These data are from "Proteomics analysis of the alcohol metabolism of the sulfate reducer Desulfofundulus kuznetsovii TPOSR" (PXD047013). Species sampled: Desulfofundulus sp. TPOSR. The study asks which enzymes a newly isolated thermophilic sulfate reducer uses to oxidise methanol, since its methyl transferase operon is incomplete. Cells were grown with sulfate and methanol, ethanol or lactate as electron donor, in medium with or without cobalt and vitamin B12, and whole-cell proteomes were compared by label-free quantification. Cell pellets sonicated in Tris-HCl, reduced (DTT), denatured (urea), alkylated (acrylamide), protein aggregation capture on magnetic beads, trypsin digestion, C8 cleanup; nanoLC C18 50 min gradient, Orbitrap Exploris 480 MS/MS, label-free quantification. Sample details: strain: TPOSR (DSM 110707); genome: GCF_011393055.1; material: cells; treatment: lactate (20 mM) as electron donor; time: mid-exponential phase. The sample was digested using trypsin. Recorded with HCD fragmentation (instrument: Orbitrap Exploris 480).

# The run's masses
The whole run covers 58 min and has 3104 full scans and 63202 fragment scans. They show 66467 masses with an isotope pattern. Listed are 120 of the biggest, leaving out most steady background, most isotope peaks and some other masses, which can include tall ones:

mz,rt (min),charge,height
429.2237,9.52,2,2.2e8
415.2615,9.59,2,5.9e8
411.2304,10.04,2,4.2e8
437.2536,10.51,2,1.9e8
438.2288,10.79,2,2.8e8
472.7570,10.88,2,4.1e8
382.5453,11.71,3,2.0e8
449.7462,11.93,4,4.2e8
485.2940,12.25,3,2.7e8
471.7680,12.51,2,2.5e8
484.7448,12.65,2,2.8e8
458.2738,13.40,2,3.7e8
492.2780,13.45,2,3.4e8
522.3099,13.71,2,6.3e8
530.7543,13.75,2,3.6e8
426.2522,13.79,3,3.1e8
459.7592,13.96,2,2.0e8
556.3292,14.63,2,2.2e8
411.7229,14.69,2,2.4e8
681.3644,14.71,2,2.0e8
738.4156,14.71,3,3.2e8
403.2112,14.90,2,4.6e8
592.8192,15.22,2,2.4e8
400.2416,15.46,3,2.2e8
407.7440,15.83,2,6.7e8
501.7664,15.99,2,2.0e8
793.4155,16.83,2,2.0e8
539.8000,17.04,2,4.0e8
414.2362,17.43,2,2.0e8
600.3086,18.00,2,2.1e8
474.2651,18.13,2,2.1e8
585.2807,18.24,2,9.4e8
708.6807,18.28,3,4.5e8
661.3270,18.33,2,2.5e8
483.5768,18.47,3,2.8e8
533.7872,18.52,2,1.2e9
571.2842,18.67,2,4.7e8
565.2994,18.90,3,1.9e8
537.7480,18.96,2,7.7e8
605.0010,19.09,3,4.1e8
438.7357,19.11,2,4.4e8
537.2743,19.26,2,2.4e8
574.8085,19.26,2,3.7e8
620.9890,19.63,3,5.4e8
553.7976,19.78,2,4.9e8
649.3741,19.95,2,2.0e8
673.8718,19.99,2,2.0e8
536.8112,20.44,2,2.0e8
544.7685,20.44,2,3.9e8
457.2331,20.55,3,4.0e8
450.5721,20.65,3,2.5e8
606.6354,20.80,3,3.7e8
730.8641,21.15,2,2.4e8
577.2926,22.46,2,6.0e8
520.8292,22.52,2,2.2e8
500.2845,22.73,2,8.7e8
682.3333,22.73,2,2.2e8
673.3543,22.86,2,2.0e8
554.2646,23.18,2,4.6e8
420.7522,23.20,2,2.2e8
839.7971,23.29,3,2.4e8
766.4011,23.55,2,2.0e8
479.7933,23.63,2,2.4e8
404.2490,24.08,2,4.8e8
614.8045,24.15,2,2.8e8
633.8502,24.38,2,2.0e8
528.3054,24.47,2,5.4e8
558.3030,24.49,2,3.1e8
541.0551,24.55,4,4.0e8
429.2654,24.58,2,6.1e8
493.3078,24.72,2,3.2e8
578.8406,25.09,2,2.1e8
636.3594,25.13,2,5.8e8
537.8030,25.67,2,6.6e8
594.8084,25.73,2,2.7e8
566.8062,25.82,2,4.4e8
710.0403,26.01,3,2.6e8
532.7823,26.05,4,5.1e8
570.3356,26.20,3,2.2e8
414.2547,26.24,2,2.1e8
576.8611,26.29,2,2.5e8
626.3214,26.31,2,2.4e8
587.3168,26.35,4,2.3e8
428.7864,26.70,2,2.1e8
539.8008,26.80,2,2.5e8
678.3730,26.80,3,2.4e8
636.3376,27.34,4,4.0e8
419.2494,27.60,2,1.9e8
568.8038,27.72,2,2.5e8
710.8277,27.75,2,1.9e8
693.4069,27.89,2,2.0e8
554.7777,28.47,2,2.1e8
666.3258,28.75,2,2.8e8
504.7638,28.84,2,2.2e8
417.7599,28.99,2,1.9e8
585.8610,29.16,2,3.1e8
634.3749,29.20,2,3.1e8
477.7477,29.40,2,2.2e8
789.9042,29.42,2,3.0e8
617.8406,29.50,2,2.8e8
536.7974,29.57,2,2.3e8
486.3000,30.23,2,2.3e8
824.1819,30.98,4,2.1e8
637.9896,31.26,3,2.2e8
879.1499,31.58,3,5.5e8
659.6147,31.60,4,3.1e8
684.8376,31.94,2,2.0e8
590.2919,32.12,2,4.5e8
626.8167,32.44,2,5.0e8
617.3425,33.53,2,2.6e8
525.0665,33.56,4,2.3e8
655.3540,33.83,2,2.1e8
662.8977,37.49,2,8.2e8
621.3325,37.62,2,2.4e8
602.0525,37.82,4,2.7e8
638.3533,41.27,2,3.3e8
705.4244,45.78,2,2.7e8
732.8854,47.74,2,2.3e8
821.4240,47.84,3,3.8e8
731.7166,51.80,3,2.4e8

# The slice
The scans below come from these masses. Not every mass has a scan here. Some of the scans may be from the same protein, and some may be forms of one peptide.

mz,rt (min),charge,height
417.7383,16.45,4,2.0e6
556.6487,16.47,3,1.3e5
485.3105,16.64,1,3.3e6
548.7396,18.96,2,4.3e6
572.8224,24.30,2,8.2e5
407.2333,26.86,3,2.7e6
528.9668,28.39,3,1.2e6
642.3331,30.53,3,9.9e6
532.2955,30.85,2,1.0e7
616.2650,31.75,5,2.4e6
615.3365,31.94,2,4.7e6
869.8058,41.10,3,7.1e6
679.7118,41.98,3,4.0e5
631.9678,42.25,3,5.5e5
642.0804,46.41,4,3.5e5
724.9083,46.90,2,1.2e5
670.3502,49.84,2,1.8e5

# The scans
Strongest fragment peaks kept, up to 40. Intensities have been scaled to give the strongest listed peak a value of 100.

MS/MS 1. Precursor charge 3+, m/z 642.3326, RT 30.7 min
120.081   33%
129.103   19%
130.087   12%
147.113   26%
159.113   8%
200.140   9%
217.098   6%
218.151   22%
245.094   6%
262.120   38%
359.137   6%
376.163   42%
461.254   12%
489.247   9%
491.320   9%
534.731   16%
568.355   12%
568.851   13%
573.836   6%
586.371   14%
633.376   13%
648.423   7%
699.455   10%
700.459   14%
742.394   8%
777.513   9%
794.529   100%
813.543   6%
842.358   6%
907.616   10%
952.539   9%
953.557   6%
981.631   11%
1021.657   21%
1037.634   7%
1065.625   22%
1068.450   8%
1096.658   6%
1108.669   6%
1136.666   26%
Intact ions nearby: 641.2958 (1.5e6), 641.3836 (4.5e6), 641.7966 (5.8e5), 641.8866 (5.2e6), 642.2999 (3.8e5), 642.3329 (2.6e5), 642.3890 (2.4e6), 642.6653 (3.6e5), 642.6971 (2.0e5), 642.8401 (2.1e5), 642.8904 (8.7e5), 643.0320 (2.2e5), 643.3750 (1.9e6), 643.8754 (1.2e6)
ID: no peptide assigned

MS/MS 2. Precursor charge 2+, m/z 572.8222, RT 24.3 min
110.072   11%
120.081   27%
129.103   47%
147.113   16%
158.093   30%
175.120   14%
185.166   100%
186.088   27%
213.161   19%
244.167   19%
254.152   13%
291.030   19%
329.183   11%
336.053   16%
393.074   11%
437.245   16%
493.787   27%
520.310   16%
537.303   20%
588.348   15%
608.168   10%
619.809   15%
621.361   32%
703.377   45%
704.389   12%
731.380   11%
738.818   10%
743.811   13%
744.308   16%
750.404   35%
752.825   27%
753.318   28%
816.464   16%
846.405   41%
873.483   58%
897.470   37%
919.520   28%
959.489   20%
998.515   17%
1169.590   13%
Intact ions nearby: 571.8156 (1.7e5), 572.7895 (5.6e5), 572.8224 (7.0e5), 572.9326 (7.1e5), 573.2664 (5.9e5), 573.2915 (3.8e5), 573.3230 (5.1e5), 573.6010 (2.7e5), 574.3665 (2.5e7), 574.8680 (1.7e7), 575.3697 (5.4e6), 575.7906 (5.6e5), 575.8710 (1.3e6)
ID: unassigned

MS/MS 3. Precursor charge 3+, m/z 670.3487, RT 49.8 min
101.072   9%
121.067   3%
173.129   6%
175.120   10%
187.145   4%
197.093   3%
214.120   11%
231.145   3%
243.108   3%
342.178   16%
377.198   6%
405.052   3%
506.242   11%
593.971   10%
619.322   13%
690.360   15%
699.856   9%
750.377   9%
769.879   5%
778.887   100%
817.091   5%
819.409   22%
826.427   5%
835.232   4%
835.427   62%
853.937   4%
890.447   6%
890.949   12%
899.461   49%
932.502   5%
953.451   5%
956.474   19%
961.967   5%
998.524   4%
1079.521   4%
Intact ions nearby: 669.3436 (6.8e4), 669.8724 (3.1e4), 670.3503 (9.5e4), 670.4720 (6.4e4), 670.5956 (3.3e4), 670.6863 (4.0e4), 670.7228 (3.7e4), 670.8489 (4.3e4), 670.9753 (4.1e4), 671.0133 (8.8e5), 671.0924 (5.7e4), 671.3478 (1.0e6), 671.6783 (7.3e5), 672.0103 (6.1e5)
ID: unidentified

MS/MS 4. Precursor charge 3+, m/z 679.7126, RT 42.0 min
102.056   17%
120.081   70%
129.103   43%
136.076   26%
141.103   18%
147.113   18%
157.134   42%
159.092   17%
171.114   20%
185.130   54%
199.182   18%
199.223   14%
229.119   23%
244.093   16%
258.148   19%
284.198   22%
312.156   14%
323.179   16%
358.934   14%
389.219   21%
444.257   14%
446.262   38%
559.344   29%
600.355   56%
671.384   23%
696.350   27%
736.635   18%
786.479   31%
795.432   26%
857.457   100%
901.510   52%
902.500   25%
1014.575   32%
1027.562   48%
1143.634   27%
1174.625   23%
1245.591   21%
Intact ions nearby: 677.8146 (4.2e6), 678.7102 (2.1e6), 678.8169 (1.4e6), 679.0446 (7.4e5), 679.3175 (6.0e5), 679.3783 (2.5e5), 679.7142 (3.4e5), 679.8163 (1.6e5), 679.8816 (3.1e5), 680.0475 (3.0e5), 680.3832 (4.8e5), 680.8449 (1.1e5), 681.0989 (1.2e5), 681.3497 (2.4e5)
ID: LAVEPGEVVEIDQVLAVEK
Probability correct: 0.99
Protein: Large ribosomal subunit protein bL21 (rplU, A0A1M6FIA6, Desulfofundulus thermosubterraneus)
Peaks accounted for: {"y1": 147.11, "y4": 446.26, "y5": 559.34, "y7": 786.48, "y8": 901.51, "y9": 1014.58, "y10": 1143.63, "y12²⁺": 671.38, "b2": 185.13, "b3": 284.20, "b7": 696.35, "b8": 795.43, "y1-H2O": 129.10, "y2-H2O": 258.15, "a2": 157.13, "int(AV)": 171.11, "int(VE)": 229.12, "int(DQ)": 244.09, "imm E": 102.06}

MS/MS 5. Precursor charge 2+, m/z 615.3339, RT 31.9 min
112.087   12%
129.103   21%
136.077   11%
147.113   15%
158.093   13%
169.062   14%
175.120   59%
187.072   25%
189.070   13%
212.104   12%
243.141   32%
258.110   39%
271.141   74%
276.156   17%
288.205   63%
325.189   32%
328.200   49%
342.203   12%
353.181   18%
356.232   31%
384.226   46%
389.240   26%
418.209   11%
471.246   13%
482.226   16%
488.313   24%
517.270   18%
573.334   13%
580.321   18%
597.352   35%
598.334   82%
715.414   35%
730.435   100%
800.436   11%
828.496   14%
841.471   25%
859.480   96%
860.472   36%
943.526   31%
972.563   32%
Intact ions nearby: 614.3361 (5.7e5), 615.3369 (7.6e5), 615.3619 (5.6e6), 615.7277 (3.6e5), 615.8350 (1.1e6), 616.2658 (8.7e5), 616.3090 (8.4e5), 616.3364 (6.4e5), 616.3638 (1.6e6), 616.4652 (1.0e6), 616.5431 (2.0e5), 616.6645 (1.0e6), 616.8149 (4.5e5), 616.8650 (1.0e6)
ID: EGALELEVLEK
Probability correct: 0.90
Protein: Ribosome-binding ATPase YchF (ychF, A0A1M6IJ80, Desulfofundulus thermosubterraneus)
Peaks accounted for: {"y1": 147.11, "y2": 276.16, "y3": 389.24, "y4": 488.31, "y6": 730.44, "y7": 859.48, "y8": 972.56, "b2": 187.07, "b3": 258.11, "y1-H2O": 129.10, "y7-H2O": 841.47, "b2-H2O": 169.06, "b4-H2O": 353.18, "b5-H2O": 482.23, "int(LEV)": 342.20, "int(ELEV)": 471.25}

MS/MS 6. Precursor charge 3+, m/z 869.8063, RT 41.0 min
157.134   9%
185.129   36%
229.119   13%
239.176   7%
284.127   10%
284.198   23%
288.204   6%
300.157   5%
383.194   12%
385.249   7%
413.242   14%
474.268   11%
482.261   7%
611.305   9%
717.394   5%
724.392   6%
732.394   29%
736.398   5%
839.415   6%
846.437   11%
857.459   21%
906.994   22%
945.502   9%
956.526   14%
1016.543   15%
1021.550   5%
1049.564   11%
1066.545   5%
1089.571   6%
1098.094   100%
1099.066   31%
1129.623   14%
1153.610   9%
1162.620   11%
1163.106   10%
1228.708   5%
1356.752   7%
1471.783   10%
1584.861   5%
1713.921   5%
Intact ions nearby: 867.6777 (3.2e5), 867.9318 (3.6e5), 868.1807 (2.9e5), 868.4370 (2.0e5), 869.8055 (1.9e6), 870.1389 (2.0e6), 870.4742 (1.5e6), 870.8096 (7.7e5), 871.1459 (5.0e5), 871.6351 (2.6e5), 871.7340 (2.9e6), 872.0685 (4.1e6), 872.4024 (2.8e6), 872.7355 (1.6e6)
Against scan 4, this peptide measures about 570.28 Da heavier. Recurring here: scan 4's b2 and b3. Shifted by that mass: scan 4's y1 to 717.39 (y6 here), y4 to 1016.54 (y9 here), y5 to 1129.62 (y10 here), y7 to 1356.75 (y12 here), y8 to 1471.78 (y13 here).
ID: LAVEPGEVVEIDQVLAVEKDGELR
Probability correct: 0.99
Protein: Large ribosomal subunit protein bL21 (rplU, A0A1M6FIA6, Desulfofundulus thermosubterraneus)
Peaks accounted for: {"y2": 288.20, "y4": 474.27, "y6": 717.39, "y7": 846.44, "y8": 945.50, "y9": 1016.54, "y10": 1129.62, "y11": 1228.71, "y12": 1356.75, "y13": 1471.78, "y13²⁺": 736.40, "y14": 1584.86, "y15": 1713.92, "y15²⁺": 857.46, "y16²⁺": 906.99, "y17²⁺": 956.53, "y19²⁺": 1049.56, "y20²⁺": 1098.09, "y21²⁺": 1162.62, "b2": 185.13, "b3": 284.20, "b4": 413.24, "y20-NH3²⁺": 1089.57, "y21-H2O²⁺": 1153.61, "a2": 157.13, "a4": 385.25, "int(VE)": 229.12, "int(EPG)": 284.13, "int(AVE)": 300.16, "int(VEPG)": 383.19, "int(PGEVV)": 482.26, "int(PGEVVE)": 611.31}

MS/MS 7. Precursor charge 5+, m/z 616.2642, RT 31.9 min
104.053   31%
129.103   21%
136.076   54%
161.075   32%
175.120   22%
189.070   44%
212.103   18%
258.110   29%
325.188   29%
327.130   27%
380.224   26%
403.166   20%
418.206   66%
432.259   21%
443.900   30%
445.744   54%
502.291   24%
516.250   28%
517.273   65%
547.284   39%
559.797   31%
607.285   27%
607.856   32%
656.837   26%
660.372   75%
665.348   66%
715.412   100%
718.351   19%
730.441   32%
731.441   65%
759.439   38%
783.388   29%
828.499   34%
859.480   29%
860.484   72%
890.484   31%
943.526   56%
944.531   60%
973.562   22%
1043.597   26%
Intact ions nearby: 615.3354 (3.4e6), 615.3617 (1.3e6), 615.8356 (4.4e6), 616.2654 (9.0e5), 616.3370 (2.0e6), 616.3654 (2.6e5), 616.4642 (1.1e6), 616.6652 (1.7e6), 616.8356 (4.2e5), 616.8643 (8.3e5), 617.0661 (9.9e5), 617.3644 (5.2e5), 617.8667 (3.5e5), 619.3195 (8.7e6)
ID: none found

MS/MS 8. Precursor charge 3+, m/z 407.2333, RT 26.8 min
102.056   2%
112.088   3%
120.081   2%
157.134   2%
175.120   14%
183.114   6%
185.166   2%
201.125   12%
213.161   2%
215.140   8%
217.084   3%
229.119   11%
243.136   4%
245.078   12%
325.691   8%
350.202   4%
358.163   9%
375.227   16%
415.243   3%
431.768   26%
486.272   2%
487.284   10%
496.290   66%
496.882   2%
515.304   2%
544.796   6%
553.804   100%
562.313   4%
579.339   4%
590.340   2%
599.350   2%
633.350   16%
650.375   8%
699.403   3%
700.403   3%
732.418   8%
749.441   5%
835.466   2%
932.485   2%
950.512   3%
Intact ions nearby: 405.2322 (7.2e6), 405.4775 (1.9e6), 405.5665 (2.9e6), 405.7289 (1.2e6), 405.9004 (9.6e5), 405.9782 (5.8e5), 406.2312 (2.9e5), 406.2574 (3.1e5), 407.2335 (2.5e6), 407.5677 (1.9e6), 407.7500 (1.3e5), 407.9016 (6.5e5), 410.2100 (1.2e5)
ID: LDELVAFTRR
Probability correct: 0.99
Protein: Anthranilate phosphoribosyltransferase (trpD, A0A1M6HGI6, Desulfofundulus thermosubterraneus)
Peaks accounted for: {"y1": 175.12, "y4": 579.34, "y5": 650.38, "y5²⁺": 325.69, "y6": 749.44, "y6²⁺": 375.23, "y7²⁺": 431.77, "y8²⁺": 496.29, "y9²⁺": 553.80, "b2": 229.12, "b3": 358.16, "y3-NH3": 415.24, "y4-NH3": 562.31, "y5-NH3": 633.35, "y6-NH3": 732.42, "y8-H2O²⁺": 487.28, "y9-H2O²⁺": 544.80, "a2": 201.13, "int(LV-CO)": 185.17, "int(LV)": 213.16, "int(EL-CO)": 215.14, "int(DE-CO)": 217.08, "int(EL)": 243.14, "int(DE)": 245.08, "imm E": 102.06, "imm R-NH3": 112.09, "imm F": 120.08}

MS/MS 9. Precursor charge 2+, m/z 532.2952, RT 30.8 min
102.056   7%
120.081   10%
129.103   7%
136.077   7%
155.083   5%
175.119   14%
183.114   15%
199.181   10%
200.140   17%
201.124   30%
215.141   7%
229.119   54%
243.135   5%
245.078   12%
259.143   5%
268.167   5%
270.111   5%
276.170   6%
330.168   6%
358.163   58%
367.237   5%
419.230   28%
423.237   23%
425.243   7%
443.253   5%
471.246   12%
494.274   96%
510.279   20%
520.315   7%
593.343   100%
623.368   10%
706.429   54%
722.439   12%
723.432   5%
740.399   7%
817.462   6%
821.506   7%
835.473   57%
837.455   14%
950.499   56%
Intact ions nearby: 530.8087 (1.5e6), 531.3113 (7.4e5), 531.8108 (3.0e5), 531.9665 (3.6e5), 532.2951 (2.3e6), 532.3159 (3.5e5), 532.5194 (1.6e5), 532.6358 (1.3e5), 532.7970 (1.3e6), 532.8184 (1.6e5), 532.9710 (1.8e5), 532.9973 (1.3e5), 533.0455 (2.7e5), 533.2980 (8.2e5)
Against scan 8, this peptide measures about 156.10 Da lighter. Shared peaks include that scan's b2, b3 and y1. Moved by the same mass: scan 8's y4 to 423.24 (y3 here), y5 to 494.27 (y4 here), y6 to 593.34 (y5 here).
ID: LDELVAFTR
Probability correct: 0.99
Protein: Anthranilate phosphoribosyltransferase (trpD, A0A1M6HGI6, Desulfofundulus thermosubterraneus)
Peaks accounted for: {"y1": 175.12, "y2": 276.17, "y3": 423.24, "y4": 494.27, "y5": 593.34, "y6": 706.43, "y7": 835.47, "y8": 950.50, "b2": 229.12, "b3": 358.16, "b4": 471.25, "y2-NH3": 259.14, "y7-H2O": 817.46, "a2": 201.12, "a3": 330.17, "a4": 443.25, "int(EL-CO)": 215.14, "int(EL)": 243.14, "int(DE)": 245.08, "int(VAFT)": 419.23, "imm E": 102.06, "imm F": 120.08}

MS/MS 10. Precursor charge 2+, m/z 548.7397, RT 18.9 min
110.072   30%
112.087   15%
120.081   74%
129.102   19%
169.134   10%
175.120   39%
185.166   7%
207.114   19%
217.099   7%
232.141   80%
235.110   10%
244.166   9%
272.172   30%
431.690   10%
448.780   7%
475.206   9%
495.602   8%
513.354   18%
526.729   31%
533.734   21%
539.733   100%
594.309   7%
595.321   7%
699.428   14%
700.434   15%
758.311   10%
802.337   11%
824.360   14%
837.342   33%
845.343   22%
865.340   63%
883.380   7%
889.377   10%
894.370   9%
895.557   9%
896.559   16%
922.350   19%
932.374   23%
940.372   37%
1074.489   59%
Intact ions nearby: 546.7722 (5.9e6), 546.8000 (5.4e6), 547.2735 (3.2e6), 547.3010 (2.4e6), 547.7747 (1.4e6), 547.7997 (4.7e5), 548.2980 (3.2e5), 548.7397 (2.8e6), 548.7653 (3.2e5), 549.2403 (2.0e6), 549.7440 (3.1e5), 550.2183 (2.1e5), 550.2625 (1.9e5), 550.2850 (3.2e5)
ID: no reliable match

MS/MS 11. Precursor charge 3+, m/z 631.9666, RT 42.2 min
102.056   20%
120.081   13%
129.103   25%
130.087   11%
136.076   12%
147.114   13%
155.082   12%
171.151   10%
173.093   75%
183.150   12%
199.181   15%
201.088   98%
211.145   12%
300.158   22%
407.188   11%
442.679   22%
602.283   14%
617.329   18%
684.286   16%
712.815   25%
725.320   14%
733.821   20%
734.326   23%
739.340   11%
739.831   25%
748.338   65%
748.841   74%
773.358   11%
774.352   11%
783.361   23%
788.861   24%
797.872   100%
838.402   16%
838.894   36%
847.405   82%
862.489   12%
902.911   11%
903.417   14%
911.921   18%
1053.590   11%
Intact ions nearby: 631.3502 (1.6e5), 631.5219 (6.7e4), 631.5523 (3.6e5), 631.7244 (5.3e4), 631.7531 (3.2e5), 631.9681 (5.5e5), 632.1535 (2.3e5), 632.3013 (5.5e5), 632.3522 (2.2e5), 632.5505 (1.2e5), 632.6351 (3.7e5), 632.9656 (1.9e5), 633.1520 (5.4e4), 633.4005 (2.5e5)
ID: AEVVAFNDLYQLGSMAK, carrying a calcium ion in place of two protons (+37.947 Da) at an undetermined site
Probability correct: 0.40
Protein: Ribosome-binding ATPase YchF (ychF, A0A1M6IJ80, Desulfofundulus thermosubterraneus), if the peptide is right
Peaks accounted for: {"y1": 147.11, "y12²⁺": 712.82, "y13²⁺": 748.34, "y14²⁺": 797.87, "y15²⁺": 847.41, "y16²⁺": 911.92, "b2": 201.09, "b3": 300.16, "b6": 617.33, "y1-H2O": 129.10, "y1-NH3": 130.09, "y13-H2O²⁺": 739.34, "y13-NH3²⁺": 739.83, "y14-H2O²⁺": 788.86, "y15-H2O²⁺": 838.40, "y15-NH3²⁺": 838.89, "y16-H2O²⁺": 902.91, "y16-NH3²⁺": 903.42, "a2": 173.09, "imm E": 102.06, "imm F": 120.08, "imm Y": 136.08, "y13²⁺ iso1": 748.84}

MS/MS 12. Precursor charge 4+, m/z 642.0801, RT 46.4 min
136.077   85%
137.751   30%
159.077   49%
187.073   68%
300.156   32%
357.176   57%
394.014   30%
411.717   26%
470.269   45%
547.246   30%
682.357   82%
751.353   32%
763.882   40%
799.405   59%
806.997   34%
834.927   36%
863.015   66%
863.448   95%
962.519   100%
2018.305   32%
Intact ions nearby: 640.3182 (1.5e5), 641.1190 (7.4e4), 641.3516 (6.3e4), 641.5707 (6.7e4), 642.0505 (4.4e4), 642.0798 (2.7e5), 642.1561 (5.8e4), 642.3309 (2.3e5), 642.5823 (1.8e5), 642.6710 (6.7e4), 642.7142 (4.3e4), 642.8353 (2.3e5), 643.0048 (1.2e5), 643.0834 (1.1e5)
ID: DALGILDQAAAYGNMVVTVDHVHR
Probability correct: 0.90
Protein: DNA-directed DNA polymerase (SAMN02745219_02095, A0A1M6HTT2, Desulfofundulus thermosubterraneus)
Peaks accounted for: {"y3³⁺": 137.75, "y7": 863.45, "y8": 962.52, "y12²⁺": 682.36, "y13²⁺": 763.88, "y14²⁺": 799.41, "y15²⁺": 834.93, "b2": 187.07, "b3": 300.16, "b4": 357.18, "b5": 470.27, "a2": 159.08, "imm Y": 136.08}

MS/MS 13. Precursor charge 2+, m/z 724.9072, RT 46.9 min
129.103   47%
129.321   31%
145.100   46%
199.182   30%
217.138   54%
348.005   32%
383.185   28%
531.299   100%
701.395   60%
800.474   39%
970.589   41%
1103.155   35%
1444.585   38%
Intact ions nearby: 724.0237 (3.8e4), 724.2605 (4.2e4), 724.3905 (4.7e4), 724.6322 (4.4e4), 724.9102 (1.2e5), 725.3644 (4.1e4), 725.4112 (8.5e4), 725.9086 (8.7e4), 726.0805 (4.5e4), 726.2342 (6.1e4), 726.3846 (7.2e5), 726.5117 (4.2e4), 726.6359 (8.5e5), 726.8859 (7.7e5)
ID: MLSFGIVGLPMVGK
Probability correct: 0.90
Protein: Ribosome-binding ATPase YchF (ychF, A0A1M6IJ80, Desulfofundulus thermosubterraneus)
Peaks accounted for: {"y5": 531.30, "y7": 701.40, "y8": 800.47, "y10": 970.59, "y1-H2O": 129.10, "a2": 217.14}

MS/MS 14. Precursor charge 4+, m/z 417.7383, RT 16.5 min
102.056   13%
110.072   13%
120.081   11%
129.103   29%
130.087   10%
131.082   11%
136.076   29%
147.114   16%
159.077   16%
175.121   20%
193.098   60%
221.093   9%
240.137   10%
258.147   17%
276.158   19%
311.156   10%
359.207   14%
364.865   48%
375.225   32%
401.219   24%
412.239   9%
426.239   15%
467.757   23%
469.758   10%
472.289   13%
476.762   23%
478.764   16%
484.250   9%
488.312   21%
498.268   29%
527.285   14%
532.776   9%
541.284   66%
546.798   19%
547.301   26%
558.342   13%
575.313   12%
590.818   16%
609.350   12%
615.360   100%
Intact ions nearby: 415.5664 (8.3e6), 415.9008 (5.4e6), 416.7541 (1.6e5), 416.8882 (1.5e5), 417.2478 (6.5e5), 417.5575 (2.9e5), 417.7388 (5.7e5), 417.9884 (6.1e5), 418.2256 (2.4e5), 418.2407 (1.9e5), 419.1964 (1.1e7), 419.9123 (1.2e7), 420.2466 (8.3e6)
ID: KGHRQPFTEVIVEK
Probability correct: 0.99
Protein: Large ribosomal subunit protein bL21 (rplU, A0A1M6FIA6, Desulfofundulus thermosubterraneus)
Peaks accounted for: {"y1": 147.11, "y2": 276.16, "y3": 375.23, "y4": 488.31, "b7²⁺": 426.24, "b8²⁺": 476.76, "b9²⁺": 541.28, "b10²⁺": 590.82, "y1-H2O": 129.10, "y1-NH3": 130.09, "y2-H2O": 258.15, "b8-H2O²⁺": 467.76, "b9-NH3²⁺": 532.78, "imm E": 102.06, "imm H": 110.07, "imm F": 120.08}

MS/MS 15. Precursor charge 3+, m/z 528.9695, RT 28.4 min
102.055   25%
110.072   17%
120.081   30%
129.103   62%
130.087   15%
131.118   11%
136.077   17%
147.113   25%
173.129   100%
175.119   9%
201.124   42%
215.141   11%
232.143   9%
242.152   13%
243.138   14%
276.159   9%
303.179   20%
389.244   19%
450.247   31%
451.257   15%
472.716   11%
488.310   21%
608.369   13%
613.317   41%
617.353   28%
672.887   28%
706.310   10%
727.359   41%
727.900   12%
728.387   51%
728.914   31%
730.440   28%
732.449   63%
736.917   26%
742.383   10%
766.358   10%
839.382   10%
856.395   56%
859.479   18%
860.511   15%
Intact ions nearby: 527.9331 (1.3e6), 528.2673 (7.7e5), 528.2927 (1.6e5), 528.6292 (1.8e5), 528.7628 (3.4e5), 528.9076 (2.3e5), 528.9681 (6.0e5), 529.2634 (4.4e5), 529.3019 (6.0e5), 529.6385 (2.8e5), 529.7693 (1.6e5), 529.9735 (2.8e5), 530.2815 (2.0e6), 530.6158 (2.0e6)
Relative to scan 5, the neutral mass is about 355.23 Da heavier. The peaks in common include scan 5's y1, y2, y3, y4, y6 and y7.
ID: INKEGALELEVLEK
Probability correct: 0.99
Protein: Ribosome-binding ATPase YchF (ychF, A0A1M6IJ80, Desulfofundulus thermosubterraneus)
Peaks accounted for: {"y1": 147.11, "y2": 276.16, "y3": 389.24, "y4": 488.31, "y5": 617.35, "y6": 730.44, "y7": 859.48, "b4²⁺": 243.14, "y1-H2O": 129.10, "y1-NH3": 130.09, "y13-NH3²⁺": 727.90, "imm E": 102.06}

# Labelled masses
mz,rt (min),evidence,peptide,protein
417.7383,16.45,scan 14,KGHRQPFTEVIVEK,rplU
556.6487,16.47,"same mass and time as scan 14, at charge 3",KGHRQPFTEVIVEK,rplU
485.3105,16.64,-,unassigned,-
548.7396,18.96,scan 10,unassigned,-
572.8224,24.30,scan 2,unassigned,-
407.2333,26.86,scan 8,LDELVAFTRR,trpD
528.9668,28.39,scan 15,INKEGALELEVLEK,ychF
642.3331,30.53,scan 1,unassigned,-
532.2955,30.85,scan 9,LDELVAFTR,trpD
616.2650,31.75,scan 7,unassigned,-
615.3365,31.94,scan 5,EGALELEVLEK,ychF
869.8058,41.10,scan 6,LAVEPGEVVEIDQVLAVEKDGELR,rplU
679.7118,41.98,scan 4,LAVEPGEVVEIDQVLAVEK,rplU
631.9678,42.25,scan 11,"AEVVAFNDLYQLGSMAK, carrying a calcium ion in place of two protons (+37.947 Da) at an undetermined site (only a guess)","ychF, if the peptide is right"
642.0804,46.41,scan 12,DALGILDQAAAYGNMVVTVDHVHR,DNA-directed DNA polymerase (A0A1M6HTT2)
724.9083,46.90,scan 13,MLSFGIVGLPMVGK,ychF
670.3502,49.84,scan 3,unassigned,-

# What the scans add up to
- Scans 4, 6 and 14: 3 peptides of Large ribosomal subunit protein bL21 (rplU, A0A1M6FIA6, Desulfofundulus thermosubterraneus). These scans cover residues 25-48 and 87-100 of its 103 residues.
- Scans 5, 13 and 15: 3 peptides of Ribosome-binding ATPase YchF (ychF, A0A1M6IJ80, Desulfofundulus thermosubterraneus). These scans cover residues 1-14 and 152-165 of its 363 residues. Scan 11 may belong here too.
- Scans 8 and 9: 2 peptides of Anthranilate phosphoribosyltransferase (trpD, A0A1M6HGI6, Desulfofundulus thermosubterraneus). These scans cover residues 327-336 of its 344 residues.